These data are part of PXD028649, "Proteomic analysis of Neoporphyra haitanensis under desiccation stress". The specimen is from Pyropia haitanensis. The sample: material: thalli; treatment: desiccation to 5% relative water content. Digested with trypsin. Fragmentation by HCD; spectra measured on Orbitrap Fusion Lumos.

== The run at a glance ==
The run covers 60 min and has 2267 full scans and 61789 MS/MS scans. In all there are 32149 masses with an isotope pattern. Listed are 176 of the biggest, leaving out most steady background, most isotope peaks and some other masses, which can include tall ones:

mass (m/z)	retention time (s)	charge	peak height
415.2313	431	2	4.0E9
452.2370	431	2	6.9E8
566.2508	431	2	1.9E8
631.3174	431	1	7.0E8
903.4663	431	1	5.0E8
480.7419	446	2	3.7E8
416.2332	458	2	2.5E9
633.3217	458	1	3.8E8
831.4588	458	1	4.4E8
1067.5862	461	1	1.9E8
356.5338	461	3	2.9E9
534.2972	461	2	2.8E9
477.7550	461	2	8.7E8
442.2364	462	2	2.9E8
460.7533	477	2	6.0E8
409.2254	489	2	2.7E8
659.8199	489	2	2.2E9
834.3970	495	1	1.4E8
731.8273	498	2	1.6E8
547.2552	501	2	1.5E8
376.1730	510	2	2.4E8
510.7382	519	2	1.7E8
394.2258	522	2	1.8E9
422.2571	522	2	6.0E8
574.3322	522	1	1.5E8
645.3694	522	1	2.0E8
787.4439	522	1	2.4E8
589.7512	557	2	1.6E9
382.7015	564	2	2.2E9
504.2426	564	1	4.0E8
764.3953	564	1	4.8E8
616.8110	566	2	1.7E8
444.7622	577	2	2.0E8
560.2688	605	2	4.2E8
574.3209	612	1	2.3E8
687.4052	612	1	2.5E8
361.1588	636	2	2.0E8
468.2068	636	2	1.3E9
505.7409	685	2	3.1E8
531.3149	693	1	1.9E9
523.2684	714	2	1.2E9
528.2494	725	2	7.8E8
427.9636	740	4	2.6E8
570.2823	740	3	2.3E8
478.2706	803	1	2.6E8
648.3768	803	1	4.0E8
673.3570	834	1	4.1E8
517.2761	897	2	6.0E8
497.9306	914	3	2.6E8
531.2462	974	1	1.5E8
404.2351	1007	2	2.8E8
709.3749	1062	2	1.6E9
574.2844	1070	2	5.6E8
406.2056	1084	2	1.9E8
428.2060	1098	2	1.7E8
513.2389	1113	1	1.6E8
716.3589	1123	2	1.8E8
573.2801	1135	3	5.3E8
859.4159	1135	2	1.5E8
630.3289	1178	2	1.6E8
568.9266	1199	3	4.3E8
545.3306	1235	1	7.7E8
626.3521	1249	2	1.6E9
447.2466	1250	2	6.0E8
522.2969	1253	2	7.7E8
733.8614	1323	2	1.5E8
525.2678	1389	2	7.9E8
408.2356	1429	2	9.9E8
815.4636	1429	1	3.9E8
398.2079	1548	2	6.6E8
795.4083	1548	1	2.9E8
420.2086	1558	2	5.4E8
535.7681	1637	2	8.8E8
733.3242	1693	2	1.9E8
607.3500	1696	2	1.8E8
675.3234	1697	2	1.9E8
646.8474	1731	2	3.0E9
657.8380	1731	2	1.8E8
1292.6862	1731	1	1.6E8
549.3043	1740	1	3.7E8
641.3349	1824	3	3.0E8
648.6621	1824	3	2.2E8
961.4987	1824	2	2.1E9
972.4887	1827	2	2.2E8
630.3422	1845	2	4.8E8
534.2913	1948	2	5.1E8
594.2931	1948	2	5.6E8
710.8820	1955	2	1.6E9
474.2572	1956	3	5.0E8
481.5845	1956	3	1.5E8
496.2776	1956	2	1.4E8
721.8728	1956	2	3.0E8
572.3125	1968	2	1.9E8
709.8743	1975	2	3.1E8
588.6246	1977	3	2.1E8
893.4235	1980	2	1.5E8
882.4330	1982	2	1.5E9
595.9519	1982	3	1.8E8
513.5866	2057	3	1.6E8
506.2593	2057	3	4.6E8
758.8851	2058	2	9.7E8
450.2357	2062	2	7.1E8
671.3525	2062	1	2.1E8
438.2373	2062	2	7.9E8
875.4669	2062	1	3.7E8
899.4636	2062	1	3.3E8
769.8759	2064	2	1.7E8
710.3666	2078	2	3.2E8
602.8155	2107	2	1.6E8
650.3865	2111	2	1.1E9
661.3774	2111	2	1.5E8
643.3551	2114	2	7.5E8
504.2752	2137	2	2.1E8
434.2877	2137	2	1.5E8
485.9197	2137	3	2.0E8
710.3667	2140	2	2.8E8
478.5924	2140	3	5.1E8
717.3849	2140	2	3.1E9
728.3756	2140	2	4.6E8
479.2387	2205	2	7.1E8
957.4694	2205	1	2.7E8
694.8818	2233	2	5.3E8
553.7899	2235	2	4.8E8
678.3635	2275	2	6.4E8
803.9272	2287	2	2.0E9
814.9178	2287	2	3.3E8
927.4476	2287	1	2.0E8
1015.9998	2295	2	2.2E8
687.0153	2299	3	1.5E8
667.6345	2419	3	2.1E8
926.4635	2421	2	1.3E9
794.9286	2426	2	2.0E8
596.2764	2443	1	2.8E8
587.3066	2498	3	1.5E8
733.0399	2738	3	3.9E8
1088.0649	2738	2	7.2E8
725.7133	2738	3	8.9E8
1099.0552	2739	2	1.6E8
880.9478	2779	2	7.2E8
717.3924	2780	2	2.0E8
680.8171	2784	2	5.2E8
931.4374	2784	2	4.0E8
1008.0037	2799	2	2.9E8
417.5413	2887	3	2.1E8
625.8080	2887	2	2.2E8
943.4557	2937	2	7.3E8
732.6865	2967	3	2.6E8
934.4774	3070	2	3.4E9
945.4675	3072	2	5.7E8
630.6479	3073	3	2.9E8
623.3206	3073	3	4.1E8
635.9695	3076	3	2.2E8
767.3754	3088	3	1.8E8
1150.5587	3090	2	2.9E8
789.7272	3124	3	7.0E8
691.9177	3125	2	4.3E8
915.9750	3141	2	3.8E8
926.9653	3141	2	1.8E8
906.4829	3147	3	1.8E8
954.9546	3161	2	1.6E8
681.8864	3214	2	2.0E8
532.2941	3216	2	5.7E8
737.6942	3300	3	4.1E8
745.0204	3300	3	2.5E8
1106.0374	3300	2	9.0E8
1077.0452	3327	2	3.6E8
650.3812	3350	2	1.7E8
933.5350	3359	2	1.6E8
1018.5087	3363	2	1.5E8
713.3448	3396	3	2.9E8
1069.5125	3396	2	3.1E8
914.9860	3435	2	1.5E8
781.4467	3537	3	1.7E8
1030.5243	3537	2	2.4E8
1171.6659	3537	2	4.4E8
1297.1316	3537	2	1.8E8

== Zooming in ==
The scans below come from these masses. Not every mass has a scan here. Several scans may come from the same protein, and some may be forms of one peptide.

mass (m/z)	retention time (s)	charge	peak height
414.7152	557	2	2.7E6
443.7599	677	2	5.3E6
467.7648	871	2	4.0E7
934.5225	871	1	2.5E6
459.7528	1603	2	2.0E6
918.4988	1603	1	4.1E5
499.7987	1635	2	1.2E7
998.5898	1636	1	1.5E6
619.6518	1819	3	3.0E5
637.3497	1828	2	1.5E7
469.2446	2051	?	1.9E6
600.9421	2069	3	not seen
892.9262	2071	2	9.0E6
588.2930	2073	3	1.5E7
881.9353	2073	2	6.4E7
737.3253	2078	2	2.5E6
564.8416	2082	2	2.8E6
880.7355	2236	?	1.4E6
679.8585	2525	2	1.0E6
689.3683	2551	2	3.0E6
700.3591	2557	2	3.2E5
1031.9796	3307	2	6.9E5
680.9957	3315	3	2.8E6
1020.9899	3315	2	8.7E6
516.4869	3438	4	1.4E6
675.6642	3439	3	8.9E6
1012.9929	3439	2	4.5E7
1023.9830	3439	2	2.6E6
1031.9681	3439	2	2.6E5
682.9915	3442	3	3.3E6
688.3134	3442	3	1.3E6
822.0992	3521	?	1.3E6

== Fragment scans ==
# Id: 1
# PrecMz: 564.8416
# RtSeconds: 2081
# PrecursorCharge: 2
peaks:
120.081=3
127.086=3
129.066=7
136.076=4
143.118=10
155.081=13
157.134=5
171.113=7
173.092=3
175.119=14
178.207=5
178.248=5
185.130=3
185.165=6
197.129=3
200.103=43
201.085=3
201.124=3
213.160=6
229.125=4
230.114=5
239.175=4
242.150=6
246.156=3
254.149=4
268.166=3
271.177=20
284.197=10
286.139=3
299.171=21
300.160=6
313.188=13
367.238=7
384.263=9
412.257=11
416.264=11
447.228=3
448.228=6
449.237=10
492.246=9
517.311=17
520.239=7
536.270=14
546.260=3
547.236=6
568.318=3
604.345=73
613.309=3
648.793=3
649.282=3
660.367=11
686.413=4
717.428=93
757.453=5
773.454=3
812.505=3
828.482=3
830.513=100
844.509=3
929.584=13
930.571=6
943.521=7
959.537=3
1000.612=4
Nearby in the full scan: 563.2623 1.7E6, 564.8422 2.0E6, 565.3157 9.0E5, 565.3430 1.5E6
Candidate: no peptide assigned

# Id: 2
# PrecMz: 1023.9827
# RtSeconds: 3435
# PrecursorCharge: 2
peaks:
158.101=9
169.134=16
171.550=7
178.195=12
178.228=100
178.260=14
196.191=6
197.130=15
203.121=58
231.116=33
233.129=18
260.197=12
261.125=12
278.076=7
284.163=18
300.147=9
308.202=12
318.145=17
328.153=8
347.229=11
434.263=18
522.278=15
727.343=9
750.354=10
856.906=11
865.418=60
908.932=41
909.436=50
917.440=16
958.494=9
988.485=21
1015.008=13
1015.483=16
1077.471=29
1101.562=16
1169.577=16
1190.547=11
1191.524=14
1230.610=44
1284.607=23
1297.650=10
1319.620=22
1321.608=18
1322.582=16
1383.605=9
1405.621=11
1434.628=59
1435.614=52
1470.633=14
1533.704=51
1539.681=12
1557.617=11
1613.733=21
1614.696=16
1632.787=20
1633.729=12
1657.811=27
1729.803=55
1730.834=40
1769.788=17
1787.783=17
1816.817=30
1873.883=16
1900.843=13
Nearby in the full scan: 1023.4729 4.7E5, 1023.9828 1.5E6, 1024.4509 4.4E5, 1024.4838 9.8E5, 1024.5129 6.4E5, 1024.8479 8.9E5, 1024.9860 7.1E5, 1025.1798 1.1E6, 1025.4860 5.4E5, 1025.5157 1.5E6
Candidate: MVSPVVDEIAEEYESSIK, carrying a sodium ion in place of a proton (+21.982 Da) at an undetermined site
Assignment confidence: strong
Source protein: Thioredoxin (trxA, P50254, Pyropia yezoensis)
Peak labels:
* 169.134 = PV-CO internal
* 197.130 = PV internal
* 203.121 = a2
* 231.116 = b2
* 260.197 = y2
* 284.163 = VSP internal
* 318.145 = b3
* 347.229 = y3
* 434.263 = y4
* 856.906 = y15-NH3^2+
* 865.418 = y15^2+
* 908.932 = y16^2+
* 909.436 = y16^2+ iso1
* 1015.483 = parent-NH3^2+
* 1077.471 = y9
* 1190.547 = y10
* 1319.620 = y11
* 1321.608 = b12
* 1434.628 = y12
* 1533.704 = y13
* 1613.733 = b14
* 1632.787 = y14
* 1729.803 = y15
* 1769.788 = b16-H2O
* 1787.783 = b16
* 1816.817 = y16
* 1900.843 = b17

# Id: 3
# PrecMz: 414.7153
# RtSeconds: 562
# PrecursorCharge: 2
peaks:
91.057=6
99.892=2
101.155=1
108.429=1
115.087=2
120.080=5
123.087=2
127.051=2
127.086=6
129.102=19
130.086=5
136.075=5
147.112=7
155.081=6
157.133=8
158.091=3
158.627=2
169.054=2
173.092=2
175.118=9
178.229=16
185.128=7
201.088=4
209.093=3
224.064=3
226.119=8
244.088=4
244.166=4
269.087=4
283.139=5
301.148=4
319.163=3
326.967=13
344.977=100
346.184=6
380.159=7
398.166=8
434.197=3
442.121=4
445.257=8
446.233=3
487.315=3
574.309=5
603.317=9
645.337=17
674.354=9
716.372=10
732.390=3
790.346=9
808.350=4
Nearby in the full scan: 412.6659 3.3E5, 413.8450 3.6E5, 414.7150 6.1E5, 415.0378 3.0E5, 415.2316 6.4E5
Candidate: GPAGEELR
Assignment confidence: weak
Source protein: Uncharacterized protein (I4F81_008860, A0ACC3C7Y7, Pyropia yezoensis), if the peptide is right
Peak labels:
* 127.086 = a2
* 155.081 = b2
* 158.091 = y1-NH3
* 175.118 = y1
* 226.119 = b3
* 283.139 = b4
* 603.317 = y5
* 674.354 = y6

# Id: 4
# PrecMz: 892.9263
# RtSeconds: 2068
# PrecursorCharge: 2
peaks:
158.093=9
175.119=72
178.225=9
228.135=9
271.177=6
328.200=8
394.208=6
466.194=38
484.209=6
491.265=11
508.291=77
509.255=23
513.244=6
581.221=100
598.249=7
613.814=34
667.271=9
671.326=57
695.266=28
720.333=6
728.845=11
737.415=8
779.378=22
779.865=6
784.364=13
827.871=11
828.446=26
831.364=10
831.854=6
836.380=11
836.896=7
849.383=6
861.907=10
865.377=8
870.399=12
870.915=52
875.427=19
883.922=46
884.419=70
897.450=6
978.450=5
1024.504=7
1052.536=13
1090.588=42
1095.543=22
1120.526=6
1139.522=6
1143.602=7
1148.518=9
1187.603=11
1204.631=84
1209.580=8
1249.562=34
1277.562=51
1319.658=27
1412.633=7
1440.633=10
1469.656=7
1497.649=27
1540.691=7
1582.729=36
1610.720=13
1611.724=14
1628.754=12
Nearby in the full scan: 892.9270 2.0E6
Candidate: INTDDNPTIAAEYGIR and a sodium ion in place of a proton (+21.982 Da), position not fixed by the fragments
Assignment confidence: strong
Source protein: Thioredoxin (trxA, P50254, Pyropia yezoensis)
Peak labels:
* 158.093 = y1-NH3
* 175.119 = y1
* 228.135 = b2
* 271.177 = y2-NH3
* 328.200 = y3-NH3
* 466.194 = b4
* 491.265 = y4-NH3
* 508.291 = y4
* 581.221 = b5
* 667.271 = a6
* 695.266 = b6
* 720.333 = y13-NH3^2+
* 728.845 = y13^2+
* 827.871 = y15-NH3^2+
* 836.380 = y15^2+
* 883.922 = parent-H2O^2+
* 884.419 = parent-NH3^2+
* 1090.588 = y10
* 1120.526 = a11
* 1148.518 = b11
* 1187.603 = y11-NH3
* 1204.631 = y11
* 1249.562 = a12
* 1277.562 = b12
* 1319.658 = y12
* 1412.633 = a13
* 1440.633 = b13
* 1469.656 = a14
* 1497.649 = b14
* 1540.691 = y14-NH3
* 1582.729 = a15
* 1610.720 = b15
* 1611.724 = b15 iso1

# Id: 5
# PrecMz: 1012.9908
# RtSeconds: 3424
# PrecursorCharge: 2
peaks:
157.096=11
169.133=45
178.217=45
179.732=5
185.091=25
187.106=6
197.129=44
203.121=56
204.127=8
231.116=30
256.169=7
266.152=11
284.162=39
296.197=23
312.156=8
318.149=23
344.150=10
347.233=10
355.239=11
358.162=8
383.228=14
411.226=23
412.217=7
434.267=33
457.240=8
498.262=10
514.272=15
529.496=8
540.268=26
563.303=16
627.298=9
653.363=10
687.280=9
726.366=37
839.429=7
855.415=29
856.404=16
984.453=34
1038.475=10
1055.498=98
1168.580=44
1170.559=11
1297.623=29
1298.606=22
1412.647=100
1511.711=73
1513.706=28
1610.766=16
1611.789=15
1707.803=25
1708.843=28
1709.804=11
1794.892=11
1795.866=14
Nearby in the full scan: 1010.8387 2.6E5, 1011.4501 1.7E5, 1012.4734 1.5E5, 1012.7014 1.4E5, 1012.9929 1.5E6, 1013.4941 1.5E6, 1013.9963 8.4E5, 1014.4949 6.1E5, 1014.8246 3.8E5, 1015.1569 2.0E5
Against scan 2, the neutral mass is about 21.98 Da lighter. Recurring here: that scan's b2, b3, y3 and y4. Moved by the same mass: that scan's y9 to 1055.498, y10 to 1168.580, y11 to 1297.623, y12 to 1412.647, y13 to 1511.711.
Candidate: MVSPVVDEIAEEYESSIK
Assignment confidence: very strong
Source protein: Thioredoxin (trxA, P50254, Pyropia yezoensis)
Peak labels:
* 157.096 = SP-CO internal
* 169.133 = PV-CO internal
* 185.091 = SP internal
* 187.106 = VS internal
* 197.129 = PV internal
* 203.121 = a2
* 204.127 = a2 iso1
* 231.116 = b2
* 266.152 = VSP-H2O internal
* 284.162 = VSP internal
* 296.197 = PVV internal
* 318.149 = b3
* 347.233 = y3
* 358.162 = DEI internal
* 383.228 = VSPV internal
* 411.226 = PVVD internal
* 434.267 = y4
* 514.272 = b5
* 540.268 = PVVDE internal
* 563.303 = y5
* 726.366 = y6
* 855.415 = y7
* 984.453 = y8
* 1038.475 = y9-NH3
* 1055.498 = y9
* 1168.580 = y10
* 1170.559 = b11
* 1297.623 = y11
* 1412.647 = y12
* 1511.711 = y13
* 1610.766 = y14
* 1707.803 = y15
* 1794.892 = y16

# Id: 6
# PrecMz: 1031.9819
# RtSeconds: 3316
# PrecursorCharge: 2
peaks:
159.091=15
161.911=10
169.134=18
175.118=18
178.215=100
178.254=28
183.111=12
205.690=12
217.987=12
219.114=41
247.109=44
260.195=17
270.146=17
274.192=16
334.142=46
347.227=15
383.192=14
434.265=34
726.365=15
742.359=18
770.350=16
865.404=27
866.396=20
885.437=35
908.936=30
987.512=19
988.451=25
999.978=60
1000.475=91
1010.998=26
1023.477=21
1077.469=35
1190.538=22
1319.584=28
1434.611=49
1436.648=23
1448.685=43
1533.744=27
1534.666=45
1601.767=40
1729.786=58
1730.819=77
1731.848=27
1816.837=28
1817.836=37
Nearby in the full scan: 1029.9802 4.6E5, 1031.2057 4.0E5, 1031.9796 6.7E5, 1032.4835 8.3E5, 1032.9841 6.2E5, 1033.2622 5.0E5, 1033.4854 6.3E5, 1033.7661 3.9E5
Against scan 2, the neutral mass is about 16.00 Da heavier. Shared peaks include scan 2's y4, y9, y10, y12, y15, y15^2+, y16 and y16^2+. Shifted by that mass: scan 2's b2 to 247.109, b3 to 334.142.
Candidate: M[Oxidation]VSPVVDEIAEEYESSIK plus a sodium ion in place of a proton (+21.982 Da), site not determined
Assignment confidence: strong
Source protein: Thioredoxin (trxA, P50254, Pyropia yezoensis)
Peak labels:
* 183.111 = b2-CH4SO
* 219.114 = a2
* 247.109 = b2
* 260.195 = y2
* 334.142 = b3
* 347.227 = y3
* 434.265 = y4
* 726.365 = y6
* 865.404 = y15^2+
* 908.936 = y16^2+
* 999.978 = parent-CH4SO^2+
* 1000.475 = parent-CH4SO^2+ iso1
* 1023.477 = parent-NH3^2+
* 1077.469 = y9
* 1190.538 = y10
* 1319.584 = y11
* 1434.611 = y12
* 1436.648 = b13-CH4SO
* 1729.786 = y15
* 1816.837 = y16
* 1817.836 = y16 iso1

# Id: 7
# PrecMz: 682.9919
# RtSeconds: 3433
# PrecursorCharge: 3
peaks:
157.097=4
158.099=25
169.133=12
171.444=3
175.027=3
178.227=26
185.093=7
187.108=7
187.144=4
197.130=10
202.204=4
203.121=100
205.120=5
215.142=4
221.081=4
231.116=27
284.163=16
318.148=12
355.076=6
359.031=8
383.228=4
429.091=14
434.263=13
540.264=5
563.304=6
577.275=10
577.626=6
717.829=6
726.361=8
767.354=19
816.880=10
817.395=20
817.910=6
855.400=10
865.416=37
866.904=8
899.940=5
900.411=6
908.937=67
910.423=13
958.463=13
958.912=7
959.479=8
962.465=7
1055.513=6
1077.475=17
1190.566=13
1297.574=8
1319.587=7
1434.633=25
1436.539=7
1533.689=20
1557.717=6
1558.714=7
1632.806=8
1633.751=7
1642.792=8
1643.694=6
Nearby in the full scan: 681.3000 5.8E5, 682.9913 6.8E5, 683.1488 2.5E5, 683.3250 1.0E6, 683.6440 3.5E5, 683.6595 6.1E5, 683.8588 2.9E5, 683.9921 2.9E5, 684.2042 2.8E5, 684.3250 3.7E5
The same neutral mass as scan 2, in a different charge state and at about the same time. The peaks in common include scan 2's b3, y4, y9, y10, y12, y13, y15^2+ and y16^2+.
Candidate: MVSPVVDEIAEEYESSIK and a sodium ion in place of a proton (+21.982 Da), position not fixed by the fragments
Assignment confidence: strong
Source protein: Thioredoxin (trxA, P50254, Pyropia yezoensis)
Peak labels:
* 157.097 = SP-CO internal
* 169.133 = PV-CO internal
* 185.093 = SP internal
* 187.108 = VS internal
* 197.130 = PV internal
* 203.121 = a2
* 231.116 = b2
* 284.163 = VSP internal
* 318.148 = b3
* 383.228 = VSPV internal
* 434.263 = y4
* 540.264 = PVVDE internal
* 563.304 = y5
* 577.275 = y15^3+
* 717.829 = y12^2+
* 726.361 = y6
* 767.354 = y13^2+
* 816.880 = y14^2+
* 855.400 = y7
* 865.416 = y15^2+
* 900.411 = y16-NH3^2+
* 908.937 = y16^2+
* 958.463 = y17^2+
* 1077.475 = y9
* 1190.566 = y10
* 1319.587 = y11
* 1434.633 = y12
* 1533.689 = y13

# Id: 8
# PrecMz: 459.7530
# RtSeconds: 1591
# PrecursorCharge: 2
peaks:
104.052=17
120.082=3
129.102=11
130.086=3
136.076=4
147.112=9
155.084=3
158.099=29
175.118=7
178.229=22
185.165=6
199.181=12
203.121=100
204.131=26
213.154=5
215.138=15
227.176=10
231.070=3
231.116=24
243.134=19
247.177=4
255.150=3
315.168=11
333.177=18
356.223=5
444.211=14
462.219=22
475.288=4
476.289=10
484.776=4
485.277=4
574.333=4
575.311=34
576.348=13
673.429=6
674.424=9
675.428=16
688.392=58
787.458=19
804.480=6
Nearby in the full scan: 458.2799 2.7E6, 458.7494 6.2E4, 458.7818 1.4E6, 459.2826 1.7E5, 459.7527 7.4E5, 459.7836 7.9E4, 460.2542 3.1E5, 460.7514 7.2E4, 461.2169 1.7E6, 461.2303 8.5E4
Candidate: MVLLEEGK
Assignment confidence: very strong
Source protein: Uncharacterized protein (I4F81_002980, A0ACC3BSI7, Pyropia yezoensis)
Peak labels:
* 104.052 = M immonium
* 129.102 = y1-H2O
* 130.086 = y1-NH3
* 147.112 = y1
* 199.181 = LL-CO internal
* 203.121 = a2
* 204.131 = y2
* 215.138 = LE-CO internal
* 227.176 = LL internal
* 231.116 = b2
* 243.134 = LE internal
* 315.168 = y3-H2O
* 333.177 = y3
* 444.211 = y4-H2O
* 462.219 = y4
* 575.311 = y5
* 688.392 = y6
* 787.458 = y7

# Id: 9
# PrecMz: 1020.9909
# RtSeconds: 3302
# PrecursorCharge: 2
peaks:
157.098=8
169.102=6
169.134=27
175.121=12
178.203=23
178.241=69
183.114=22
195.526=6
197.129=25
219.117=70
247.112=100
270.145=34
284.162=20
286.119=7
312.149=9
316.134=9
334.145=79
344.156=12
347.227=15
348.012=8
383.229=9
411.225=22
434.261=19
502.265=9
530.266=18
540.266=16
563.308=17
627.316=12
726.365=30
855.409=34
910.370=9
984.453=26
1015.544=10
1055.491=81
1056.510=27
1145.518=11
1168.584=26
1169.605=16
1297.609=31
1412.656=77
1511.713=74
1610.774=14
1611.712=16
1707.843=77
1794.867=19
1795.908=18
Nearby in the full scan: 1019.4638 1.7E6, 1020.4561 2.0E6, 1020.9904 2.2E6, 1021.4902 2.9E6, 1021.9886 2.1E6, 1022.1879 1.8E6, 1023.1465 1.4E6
Relative to scan 5, the neutral mass is about 16.00 Da heavier. Recurring here: scan 5's y8, y9, y10, y11, y12, y13, y14 and y16. Shifted by that mass: scan 5's b2 to 247.112, b3 to 334.145, b5 to 530.266.
Candidate: M[Oxidation]VSPVVDEIAEEYESSIK
Assignment confidence: very strong
Source protein: Thioredoxin (trxA, P50254, Pyropia yezoensis)
Peak labels:
* 169.134 = PV-CO internal
* 183.114 = b2-CH4SO
* 197.129 = PV internal
* 219.117 = a2
* 247.112 = b2
* 270.145 = b3-CH4SO
* 284.162 = VSP internal
* 316.134 = b3-H2O
* 334.145 = b3
* 347.227 = y3
* 383.229 = VSPV internal
* 411.225 = PVVD internal
* 434.261 = y4
* 530.266 = b5
* 540.266 = PVVDE internal
* 563.308 = y5
* 726.365 = y6
* 855.409 = y7
* 984.453 = y8
* 1055.491 = y9
* 1168.584 = y10
* 1297.609 = y11
* 1412.656 = y12
* 1511.713 = y13
* 1610.774 = y14
* 1707.843 = y15
* 1794.867 = y16

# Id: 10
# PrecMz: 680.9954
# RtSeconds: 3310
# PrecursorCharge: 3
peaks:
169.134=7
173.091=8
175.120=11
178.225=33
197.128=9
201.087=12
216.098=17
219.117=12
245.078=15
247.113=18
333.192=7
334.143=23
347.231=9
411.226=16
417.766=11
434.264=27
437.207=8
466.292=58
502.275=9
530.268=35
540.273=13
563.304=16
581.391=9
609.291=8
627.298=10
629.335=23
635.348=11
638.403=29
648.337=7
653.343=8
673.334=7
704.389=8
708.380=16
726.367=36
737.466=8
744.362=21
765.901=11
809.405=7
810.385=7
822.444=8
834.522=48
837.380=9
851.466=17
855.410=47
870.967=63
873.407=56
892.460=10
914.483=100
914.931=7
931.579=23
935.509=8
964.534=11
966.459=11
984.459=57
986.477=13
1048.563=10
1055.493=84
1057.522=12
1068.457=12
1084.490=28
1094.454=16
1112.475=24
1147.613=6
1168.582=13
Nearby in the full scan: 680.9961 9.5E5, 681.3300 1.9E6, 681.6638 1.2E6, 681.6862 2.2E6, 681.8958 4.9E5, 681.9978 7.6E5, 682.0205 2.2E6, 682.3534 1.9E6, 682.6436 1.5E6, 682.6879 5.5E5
The same neutral mass as scan 9, at another charge and at about the same time. Recurring here: scan 9's y3, y4, y5, y6, y7, y8, y9 and y10.
Candidate: M[Oxidation]VSPVVDEIAEEYESSIK
Assignment confidence: very strong
Source protein: Thioredoxin (trxA, P50254, Pyropia yezoensis)
Peak labels:
* 219.117 = a2
* 247.113 = b2
* 334.143 = b3
* 347.231 = y3
* 411.226 = PVVD internal
* 434.264 = y4
* 502.275 = a5
* 530.268 = b5
* 563.304 = y5
* 629.335 = b6
* 726.367 = y6
* 744.362 = b7
* 809.405 = b8-CH4SO
* 855.410 = y7
* 873.407 = b8
* 966.459 = y8-H2O
* 984.459 = y8
* 986.477 = b9
* 1055.493 = y9
* 1057.522 = b10
* 1168.582 = y10

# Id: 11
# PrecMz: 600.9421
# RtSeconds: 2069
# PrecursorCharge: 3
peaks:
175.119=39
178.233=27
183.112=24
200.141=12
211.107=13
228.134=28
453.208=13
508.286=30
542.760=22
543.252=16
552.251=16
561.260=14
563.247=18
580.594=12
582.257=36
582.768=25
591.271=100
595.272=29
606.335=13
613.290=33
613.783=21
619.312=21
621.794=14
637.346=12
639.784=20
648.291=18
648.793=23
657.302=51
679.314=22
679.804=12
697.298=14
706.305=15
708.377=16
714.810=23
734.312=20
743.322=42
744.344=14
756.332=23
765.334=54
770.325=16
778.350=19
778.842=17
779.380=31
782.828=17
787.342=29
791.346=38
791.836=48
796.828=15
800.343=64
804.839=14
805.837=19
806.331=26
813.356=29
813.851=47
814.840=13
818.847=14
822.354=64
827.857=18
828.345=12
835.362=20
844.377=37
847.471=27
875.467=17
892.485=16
Candidate: no confident match

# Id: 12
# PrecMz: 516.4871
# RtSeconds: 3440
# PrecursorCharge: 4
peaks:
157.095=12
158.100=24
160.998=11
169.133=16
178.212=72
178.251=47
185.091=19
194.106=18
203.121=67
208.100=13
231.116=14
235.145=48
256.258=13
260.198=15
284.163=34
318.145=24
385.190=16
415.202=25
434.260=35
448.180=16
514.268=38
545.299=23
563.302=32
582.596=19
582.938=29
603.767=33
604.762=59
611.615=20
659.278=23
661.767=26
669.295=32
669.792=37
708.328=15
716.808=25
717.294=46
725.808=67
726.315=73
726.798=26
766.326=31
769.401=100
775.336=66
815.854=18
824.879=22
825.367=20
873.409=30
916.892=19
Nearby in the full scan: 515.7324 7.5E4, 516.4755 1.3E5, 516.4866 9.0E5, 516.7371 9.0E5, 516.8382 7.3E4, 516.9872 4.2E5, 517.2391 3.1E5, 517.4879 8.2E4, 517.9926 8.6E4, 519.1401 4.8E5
Relative to scan 5, this peptide measures about 37.95 Da heavier. The peaks in common include scan 5's b2, b3, b5, y4 and y5.
Candidate: MVSPVVDEIAEEYESSIK with a calcium ion in place of two protons (+37.947 Da); the site is not settled
Assignment confidence: strong
Source protein: Thioredoxin (trxA, P50254, Pyropia yezoensis)
Peak labels:
* 203.121 = a2
* 231.116 = b2
* 260.198 = y2
* 284.163 = VSP internal
* 318.145 = b3
* 415.202 = b4
* 434.260 = y4
* 514.268 = b5
* 545.299 = y5-H2O
* 563.302 = y5
* 717.294 = y12-NH3^2+
* 725.808 = y12^2+
* 726.315 = y12^2+ iso1
* 766.326 = b7
* 775.336 = y13^2+
* 815.854 = y14-H2O^2+
* 824.879 = y14^2+
* 873.409 = y15^2+
* 916.892 = y16^2+

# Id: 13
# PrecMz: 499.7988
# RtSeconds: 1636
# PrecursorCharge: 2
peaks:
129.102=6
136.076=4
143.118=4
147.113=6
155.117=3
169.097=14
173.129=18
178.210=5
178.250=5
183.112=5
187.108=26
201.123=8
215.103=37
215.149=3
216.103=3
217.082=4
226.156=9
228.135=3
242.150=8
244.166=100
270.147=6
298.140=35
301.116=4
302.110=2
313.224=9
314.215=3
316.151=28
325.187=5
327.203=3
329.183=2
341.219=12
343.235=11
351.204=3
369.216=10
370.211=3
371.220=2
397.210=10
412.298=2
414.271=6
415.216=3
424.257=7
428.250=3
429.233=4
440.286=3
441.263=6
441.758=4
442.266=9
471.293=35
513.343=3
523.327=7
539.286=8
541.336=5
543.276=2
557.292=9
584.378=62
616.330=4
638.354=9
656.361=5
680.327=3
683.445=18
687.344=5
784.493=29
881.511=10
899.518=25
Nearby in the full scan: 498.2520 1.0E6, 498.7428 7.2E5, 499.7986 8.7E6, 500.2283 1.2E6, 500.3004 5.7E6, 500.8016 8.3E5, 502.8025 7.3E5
Candidate: VDTVIGAVPK
Assignment confidence: very strong
Source protein: Thioredoxin (trxA, P50254, Pyropia yezoensis)
Peak labels:
* 129.102 = y1-H2O
* 147.113 = y1
* 173.129 = TV-CO internal
* 183.112 = TV-H2O internal
* 187.108 = a2
* 201.123 = TV internal
* 215.103 = b2
* 216.103 = b2 iso1
* 217.082 = DT internal
* 226.156 = y2-H2O
* 228.135 = GAV internal
* 242.150 = IGA internal
* 244.166 = y2
* 298.140 = b3-H2O
* 316.151 = b3
* 325.187 = GAVP internal
* 341.219 = VIGA internal
* 343.235 = y3
* 397.210 = b4-H2O
* 414.271 = y4
* 415.216 = b4
* 429.233 = DTVI internal
* 441.263 = y9-H2O^2+
* 471.293 = y5
* 584.378 = y6
* 638.354 = b7-H2O
* 656.361 = b7
* 683.445 = y7
* 784.493 = y8
* 881.511 = y9-H2O
* 899.518 = y9

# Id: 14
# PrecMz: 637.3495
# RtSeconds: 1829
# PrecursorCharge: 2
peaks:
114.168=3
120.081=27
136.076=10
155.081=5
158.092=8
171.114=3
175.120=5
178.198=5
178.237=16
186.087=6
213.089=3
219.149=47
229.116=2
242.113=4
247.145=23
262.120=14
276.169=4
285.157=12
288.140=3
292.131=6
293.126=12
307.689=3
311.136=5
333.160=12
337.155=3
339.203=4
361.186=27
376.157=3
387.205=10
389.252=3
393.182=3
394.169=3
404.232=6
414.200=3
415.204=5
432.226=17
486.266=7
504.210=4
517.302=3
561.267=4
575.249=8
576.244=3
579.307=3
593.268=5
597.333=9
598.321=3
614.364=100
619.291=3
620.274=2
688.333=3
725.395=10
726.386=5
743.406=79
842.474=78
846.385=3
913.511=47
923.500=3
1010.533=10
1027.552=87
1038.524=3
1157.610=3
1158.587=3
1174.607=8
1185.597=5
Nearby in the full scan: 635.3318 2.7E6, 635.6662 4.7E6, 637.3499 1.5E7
Candidate: VFNAVEPQLTR
Assignment confidence: very strong
Source protein: Uncharacterized protein (I4F81_000287, A0ACC3BIB7, Pyropia yezoensis)
Peak labels:
* 120.081 = F immonium
* 158.092 = y1-NH3
* 171.114 = AV internal
* 175.120 = y1
* 186.087 = NA internal
* 219.149 = a2
* 247.145 = b2
* 262.120 = FN internal
* 276.169 = y2
* 285.157 = NAV internal
* 307.689 = y5^2+
* 339.203 = PQL internal
* 361.186 = b3
* 389.252 = y3
* 404.232 = a4
* 414.200 = NAVE internal
* 415.204 = b4-NH3
* 432.226 = b4
* 517.302 = y4
* 579.307 = y10-NH3^2+
* 597.333 = y5-NH3
* 614.364 = y5
* 725.395 = y6-H2O
* 726.386 = y6-NH3
* 743.406 = y6
* 842.474 = y7
* 913.511 = y8
* 1010.533 = y9-NH3
* 1027.552 = y9
* 1157.610 = y10-NH3
* 1174.607 = y10

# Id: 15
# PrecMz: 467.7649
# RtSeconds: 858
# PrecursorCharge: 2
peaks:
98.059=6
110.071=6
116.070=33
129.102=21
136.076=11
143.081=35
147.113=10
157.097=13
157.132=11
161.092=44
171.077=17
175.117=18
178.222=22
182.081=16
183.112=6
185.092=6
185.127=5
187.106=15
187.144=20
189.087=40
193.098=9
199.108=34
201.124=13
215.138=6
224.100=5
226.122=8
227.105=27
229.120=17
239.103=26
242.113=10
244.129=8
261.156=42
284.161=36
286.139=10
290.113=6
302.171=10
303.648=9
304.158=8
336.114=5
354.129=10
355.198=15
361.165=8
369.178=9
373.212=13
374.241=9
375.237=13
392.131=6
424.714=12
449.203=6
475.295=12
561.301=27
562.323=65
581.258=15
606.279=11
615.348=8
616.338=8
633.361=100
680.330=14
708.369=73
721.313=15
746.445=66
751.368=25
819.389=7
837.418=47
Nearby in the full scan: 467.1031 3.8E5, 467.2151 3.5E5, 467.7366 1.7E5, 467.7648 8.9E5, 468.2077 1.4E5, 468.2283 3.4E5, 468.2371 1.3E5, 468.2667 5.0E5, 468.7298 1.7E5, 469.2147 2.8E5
Candidate: STLASTLNK
Assignment confidence: very strong
Source protein: Thioredoxin (trxA, P50254, Pyropia yezoensis)
Peak labels:
* 129.102 = y1-H2O
* 147.113 = y1
* 161.092 = a2
* 171.077 = b2-H2O
* 187.144 = TL-CO internal
* 189.087 = b2
* 215.138 = TL internal
* 244.129 = y2-NH3
* 261.156 = y2
* 284.161 = b3-H2O
* 302.171 = b3
* 355.198 = b4-H2O
* 373.212 = b4
* 374.241 = y3
* 475.295 = y4
* 562.323 = y5
* 615.348 = y6-H2O
* 616.338 = y6-NH3
* 633.361 = y6
* 746.445 = y7

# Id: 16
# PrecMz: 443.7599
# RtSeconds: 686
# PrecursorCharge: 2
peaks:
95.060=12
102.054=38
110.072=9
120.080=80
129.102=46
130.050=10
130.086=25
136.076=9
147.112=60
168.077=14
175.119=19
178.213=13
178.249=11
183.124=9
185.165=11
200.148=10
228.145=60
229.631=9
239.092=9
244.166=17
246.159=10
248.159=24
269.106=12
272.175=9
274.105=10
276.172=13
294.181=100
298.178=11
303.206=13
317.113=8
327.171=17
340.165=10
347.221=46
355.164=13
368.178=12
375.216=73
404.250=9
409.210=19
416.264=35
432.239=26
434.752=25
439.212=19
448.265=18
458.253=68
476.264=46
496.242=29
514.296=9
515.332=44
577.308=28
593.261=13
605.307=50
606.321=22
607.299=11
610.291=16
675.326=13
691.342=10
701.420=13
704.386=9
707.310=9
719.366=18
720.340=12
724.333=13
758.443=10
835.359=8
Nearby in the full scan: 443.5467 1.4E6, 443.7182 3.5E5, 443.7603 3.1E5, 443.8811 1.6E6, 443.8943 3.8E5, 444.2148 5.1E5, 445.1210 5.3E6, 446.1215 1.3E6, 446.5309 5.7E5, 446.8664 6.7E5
Candidate: QGSVVAVAR
Assignment confidence: strong
Source protein: Uncharacterized protein (I4F81_002980, A0ACC3BSI7, Pyropia yezoensis)
Peak labels:
* 168.077 = b2-H2O
* 175.119 = y1
* 228.145 = y2-H2O
* 246.159 = y2
* 355.164 = b4-NH3
* 416.264 = y4
* 434.752 = parent-H2O^2+
* 515.332 = y5
* 701.420 = y7
* 758.443 = y8

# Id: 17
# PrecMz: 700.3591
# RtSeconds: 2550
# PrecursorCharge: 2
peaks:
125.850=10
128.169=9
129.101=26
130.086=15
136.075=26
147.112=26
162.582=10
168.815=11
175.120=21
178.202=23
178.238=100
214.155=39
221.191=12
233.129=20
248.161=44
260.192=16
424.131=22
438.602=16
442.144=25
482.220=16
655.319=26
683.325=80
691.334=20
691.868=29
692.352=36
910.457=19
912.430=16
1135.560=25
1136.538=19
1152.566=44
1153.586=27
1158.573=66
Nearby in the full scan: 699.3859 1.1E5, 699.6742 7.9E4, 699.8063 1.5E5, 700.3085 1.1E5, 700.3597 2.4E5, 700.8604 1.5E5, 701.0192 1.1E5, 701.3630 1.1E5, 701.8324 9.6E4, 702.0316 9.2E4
Candidate: QITFSEVIPDTK, carrying a sodium ion in place of a proton (+21.982 Da) at an undetermined site
Assignment confidence: weak
Source protein: Uncharacterized protein (I4F81_002980, A0ACC3BSI7, Pyropia yezoensis), if the peptide is right
Peak labels:
* 129.101 = y1-H2O
* 130.086 = y1-NH3
* 147.112 = y1
* 214.155 = a2
* 248.161 = y2
* 482.220 = y4
* 910.457 = y8
* 1152.566 = b10
* 1158.573 = y10

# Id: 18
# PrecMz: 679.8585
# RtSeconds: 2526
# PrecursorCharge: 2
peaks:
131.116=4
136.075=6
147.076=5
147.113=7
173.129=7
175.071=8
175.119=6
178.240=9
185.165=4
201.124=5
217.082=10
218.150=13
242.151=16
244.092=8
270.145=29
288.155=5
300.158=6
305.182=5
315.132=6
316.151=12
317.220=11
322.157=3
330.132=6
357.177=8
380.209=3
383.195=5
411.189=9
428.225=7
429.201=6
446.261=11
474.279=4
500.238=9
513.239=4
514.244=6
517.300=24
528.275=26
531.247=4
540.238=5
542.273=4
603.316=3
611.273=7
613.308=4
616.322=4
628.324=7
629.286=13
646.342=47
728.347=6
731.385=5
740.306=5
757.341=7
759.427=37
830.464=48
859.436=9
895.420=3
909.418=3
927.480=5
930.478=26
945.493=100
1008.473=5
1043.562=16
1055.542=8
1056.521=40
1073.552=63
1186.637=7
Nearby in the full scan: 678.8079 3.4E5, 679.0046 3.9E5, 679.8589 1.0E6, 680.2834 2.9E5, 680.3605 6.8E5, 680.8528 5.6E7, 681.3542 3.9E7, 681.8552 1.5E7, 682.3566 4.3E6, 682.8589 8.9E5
Candidate: TDVLAQQEWLR
Assignment confidence: strong
Source protein: Uncharacterized protein (I4F81_000287, A0ACC3BIB7, Pyropia yezoensis)
Peak labels:
* 175.119 = y1
* 217.082 = b2
* 288.155 = a3
* 316.151 = b3
* 474.279 = y3
* 603.316 = y4
* 628.324 = b6
* 731.385 = y5
* 859.436 = y6
* 930.478 = y7
* 1043.562 = y8

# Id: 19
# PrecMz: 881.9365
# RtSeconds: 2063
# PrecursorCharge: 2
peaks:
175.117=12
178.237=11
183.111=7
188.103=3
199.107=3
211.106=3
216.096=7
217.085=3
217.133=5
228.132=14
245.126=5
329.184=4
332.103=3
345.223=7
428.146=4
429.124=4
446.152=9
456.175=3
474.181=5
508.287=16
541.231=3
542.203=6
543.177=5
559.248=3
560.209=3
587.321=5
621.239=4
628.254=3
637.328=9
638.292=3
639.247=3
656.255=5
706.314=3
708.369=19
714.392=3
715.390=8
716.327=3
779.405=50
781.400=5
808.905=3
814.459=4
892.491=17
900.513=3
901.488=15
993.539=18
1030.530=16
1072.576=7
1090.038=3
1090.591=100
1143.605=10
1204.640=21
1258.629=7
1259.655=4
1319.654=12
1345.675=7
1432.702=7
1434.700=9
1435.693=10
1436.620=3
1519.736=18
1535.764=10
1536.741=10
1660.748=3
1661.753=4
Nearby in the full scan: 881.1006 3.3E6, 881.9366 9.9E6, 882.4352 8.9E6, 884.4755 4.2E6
Relative to scan 4, the neutral mass is about 21.98 Da lighter. Recurring here: that scan's b2, y1, y4, y10, y11 and y12.
Candidate: INTDDNPTIAAEYGIR
Assignment confidence: very strong
Source protein: Thioredoxin (trxA, P50254, Pyropia yezoensis)
Peak labels:
* 175.117 = y1
* 199.107 = PT internal
* 211.106 = b2-NH3
* 228.132 = b2
* 329.184 = b3
* 345.223 = y3
* 446.152 = NTDD internal
* 508.287 = y4
* 541.231 = b5-H2O
* 542.203 = b5-NH3
* 637.328 = y5
* 656.255 = b6-NH3
* 708.369 = y6
* 779.405 = y7
* 892.491 = y8
* 993.539 = y9
* 1072.576 = y10-H2O
* 1090.591 = y10
* 1204.640 = y11
* 1319.654 = y12
* 1434.700 = y13
* 1435.693 = y13 iso1
* 1535.764 = y14
Probably mixed in: FPSSSDLESVQGNIQR (2+, m/z 882.43): y6 715.390, y7 814.459, y8 901.488, y9 1030.530, y12 1345.675, y13 1432.702, y14 1519.736

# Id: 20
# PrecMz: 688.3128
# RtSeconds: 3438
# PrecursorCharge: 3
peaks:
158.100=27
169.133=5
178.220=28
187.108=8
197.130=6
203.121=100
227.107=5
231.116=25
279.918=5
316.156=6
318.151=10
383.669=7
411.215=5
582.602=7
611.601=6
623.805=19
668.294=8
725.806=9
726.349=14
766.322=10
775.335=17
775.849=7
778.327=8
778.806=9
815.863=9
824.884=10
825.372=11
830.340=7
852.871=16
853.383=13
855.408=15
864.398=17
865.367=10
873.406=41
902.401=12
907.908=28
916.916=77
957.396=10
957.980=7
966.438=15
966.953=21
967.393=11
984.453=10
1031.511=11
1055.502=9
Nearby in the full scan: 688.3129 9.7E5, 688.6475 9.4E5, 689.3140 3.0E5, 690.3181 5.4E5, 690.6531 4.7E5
The same neutral mass as scan 12, in a different charge state and at about the same time. A modification may sit on another residue here, which would move the fragments between the two sites. The peaks in common include scan 12's b2, b3, y12^2+, y13^2+, y14^2+ and y15^2+.
Candidate: MVSPVVDEIAEEYESSIK and a calcium ion in place of two protons (+37.947 Da), position not fixed by the fragments
Assignment confidence: strong
Source protein: Thioredoxin (trxA, P50254, Pyropia yezoensis)
Peak labels:
* 169.133 = PV-CO internal
* 187.108 = VS internal
* 197.130 = PV internal
* 203.121 = a2
* 231.116 = b2
* 318.151 = b3
* 582.602 = y15^3+
* 668.294 = y11^2+
* 725.806 = y12^2+
* 766.322 = y13-H2O^2+
* 775.335 = y13^2+
* 815.863 = y14-H2O^2+
* 824.884 = y14^2+
* 855.408 = y7
* 864.398 = y15-H2O^2+
* 873.406 = y15^2+
* 907.908 = y16-H2O^2+
* 916.916 = y16^2+
* 966.438 = y17^2+
* 984.453 = y8
* 1055.502 = y9

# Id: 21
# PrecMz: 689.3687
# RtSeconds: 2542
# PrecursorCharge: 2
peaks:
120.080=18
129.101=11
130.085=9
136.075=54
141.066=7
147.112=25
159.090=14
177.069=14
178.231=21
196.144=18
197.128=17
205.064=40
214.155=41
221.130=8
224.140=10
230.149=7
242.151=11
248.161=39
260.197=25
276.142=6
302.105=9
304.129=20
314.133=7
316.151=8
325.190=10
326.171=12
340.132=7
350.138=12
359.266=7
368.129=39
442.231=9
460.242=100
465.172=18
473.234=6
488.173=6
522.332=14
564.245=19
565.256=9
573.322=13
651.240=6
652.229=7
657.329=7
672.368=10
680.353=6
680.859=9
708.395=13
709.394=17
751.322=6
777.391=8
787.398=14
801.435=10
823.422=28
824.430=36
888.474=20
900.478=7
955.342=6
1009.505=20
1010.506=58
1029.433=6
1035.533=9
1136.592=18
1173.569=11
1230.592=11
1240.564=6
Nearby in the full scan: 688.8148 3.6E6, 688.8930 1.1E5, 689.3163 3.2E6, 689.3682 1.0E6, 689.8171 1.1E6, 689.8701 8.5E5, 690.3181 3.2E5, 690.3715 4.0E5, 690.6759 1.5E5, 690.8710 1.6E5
Candidate: QITFSEVIPDTK
Assignment confidence: very strong
Source protein: Uncharacterized protein (I4F81_002980, A0ACC3BSI7, Pyropia yezoensis)
Peak labels:
* 120.080 = F immonium
* 129.101 = y1-H2O
* 130.085 = y1-NH3
* 147.112 = y1
* 214.155 = a2
* 224.140 = b2-H2O
* 230.149 = y2-H2O
* 242.151 = b2
* 248.161 = y2
* 314.133 = PDT internal
* 316.151 = SEV internal
* 325.190 = b3-H2O
* 326.171 = b3-NH3
* 442.231 = y4-H2O
* 460.242 = y4
* 473.234 = b4-NH3
* 573.322 = y5
* 680.353 = parent-H2O^2+
* 680.859 = parent-NH3^2+
* 787.398 = b7-H2O
* 801.435 = y7
* 888.474 = y8
* 900.478 = b8-H2O
* 1035.533 = y9
* 1136.592 = y10
Probably mixed in: M[Oxidation]GYWDADYVIK (2+, m/z 688.81): b2 205.064, y2 260.197, y3 359.266, b3 368.129, y4 522.332, y6 708.395, y7 823.422, y8 1009.505

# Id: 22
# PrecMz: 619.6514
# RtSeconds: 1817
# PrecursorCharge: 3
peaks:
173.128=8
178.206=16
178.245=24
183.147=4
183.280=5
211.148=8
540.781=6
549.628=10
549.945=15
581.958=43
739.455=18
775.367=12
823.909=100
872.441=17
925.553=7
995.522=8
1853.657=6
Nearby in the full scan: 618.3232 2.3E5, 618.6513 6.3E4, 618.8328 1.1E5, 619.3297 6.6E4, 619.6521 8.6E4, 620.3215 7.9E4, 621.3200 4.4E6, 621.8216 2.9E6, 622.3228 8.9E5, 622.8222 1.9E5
Candidate: unidentified

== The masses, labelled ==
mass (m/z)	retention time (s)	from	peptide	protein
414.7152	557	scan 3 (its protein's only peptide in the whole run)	GPAGEELR (only a guess)	Uncharacterized protein (A0ACC3C7Y7), if the peptide is right (rests on one peptide)
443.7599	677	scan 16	QGSVVAVAR	Uncharacterized protein (A0ACC3BSI7)
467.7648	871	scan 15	STLASTLNK	trxA
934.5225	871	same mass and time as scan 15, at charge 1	STLASTLNK	trxA
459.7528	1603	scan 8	MVLLEEGK	Uncharacterized protein (A0ACC3BSI7)
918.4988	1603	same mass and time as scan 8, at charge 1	MVLLEEGK	Uncharacterized protein (A0ACC3BSI7)
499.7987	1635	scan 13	VDTVIGAVPK	trxA
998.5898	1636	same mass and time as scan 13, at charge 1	VDTVIGAVPK	trxA
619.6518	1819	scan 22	unassigned	-
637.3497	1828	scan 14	VFNAVEPQLTR	Uncharacterized protein (A0ACC3BIB7)
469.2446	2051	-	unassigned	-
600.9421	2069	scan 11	unassigned	-
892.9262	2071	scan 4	INTDDNPTIAAEYGIR, carrying a sodium ion in place of a proton (+21.982 Da) at an undetermined site	trxA
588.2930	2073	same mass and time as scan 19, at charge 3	INTDDNPTIAAEYGIR	trxA
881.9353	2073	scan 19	INTDDNPTIAAEYGIR	trxA
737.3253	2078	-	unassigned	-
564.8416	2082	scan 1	unassigned	-
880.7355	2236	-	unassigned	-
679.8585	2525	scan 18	TDVLAQQEWLR	Uncharacterized protein (A0ACC3BIB7)
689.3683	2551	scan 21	QITFSEVIPDTK	Uncharacterized protein (A0ACC3BSI7)
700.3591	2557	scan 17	QITFSEVIPDTK plus a sodium ion in place of a proton (+21.982 Da), site not determined (only a guess)	Uncharacterized protein (A0ACC3BSI7), if the peptide is right
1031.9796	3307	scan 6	M[Oxidation]VSPVVDEIAEEYESSIK and a sodium ion in place of a proton (+21.982 Da), position not fixed by the fragments	trxA
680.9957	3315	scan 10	M[Oxidation]VSPVVDEIAEEYESSIK	trxA
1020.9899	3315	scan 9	M[Oxidation]VSPVVDEIAEEYESSIK	trxA
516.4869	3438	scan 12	MVSPVVDEIAEEYESSIK with a calcium ion in place of two protons (+37.947 Da); the site is not settled	trxA
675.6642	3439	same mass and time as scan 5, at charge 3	MVSPVVDEIAEEYESSIK	trxA
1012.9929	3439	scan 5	MVSPVVDEIAEEYESSIK	trxA
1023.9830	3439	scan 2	MVSPVVDEIAEEYESSIK plus a sodium ion in place of a proton (+21.982 Da), site not determined	trxA
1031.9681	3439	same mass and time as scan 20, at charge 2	MVSPVVDEIAEEYESSIK plus a calcium ion in place of two protons (+37.947 Da), site not determined	trxA
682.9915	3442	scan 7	MVSPVVDEIAEEYESSIK plus a sodium ion in place of a proton (+21.982 Da), site not determined	trxA
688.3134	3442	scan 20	MVSPVVDEIAEEYESSIK and a calcium ion in place of two protons (+37.947 Da), position not fixed by the fragments	trxA
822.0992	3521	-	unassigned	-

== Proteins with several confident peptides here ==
- Scans 2, 4, 5, 6, 7, 9, 10, 12, 13, 15, 19 and 20: 4 peptides of Thioredoxin (trxA, P50254, Pyropia yezoensis). These scans cover residues 36-53, 57-72 and 86-104 of its 107 residues.
- Scans 8, 16 and 21: 3 peptides of Uncharacterized protein (I4F81_002980, A0ACC3BSI7, Pyropia yezoensis). These scans cover residues 175-183, 192-203 and 312-319 of its 328 residues. Scan 17 may belong here too.
- Scans 14 and 18: 2 peptides of Uncharacterized protein (I4F81_000287, A0ACC3BIB7, Pyropia yezoensis). These scans cover residues 35-45 and 92-102 of its 160 residues.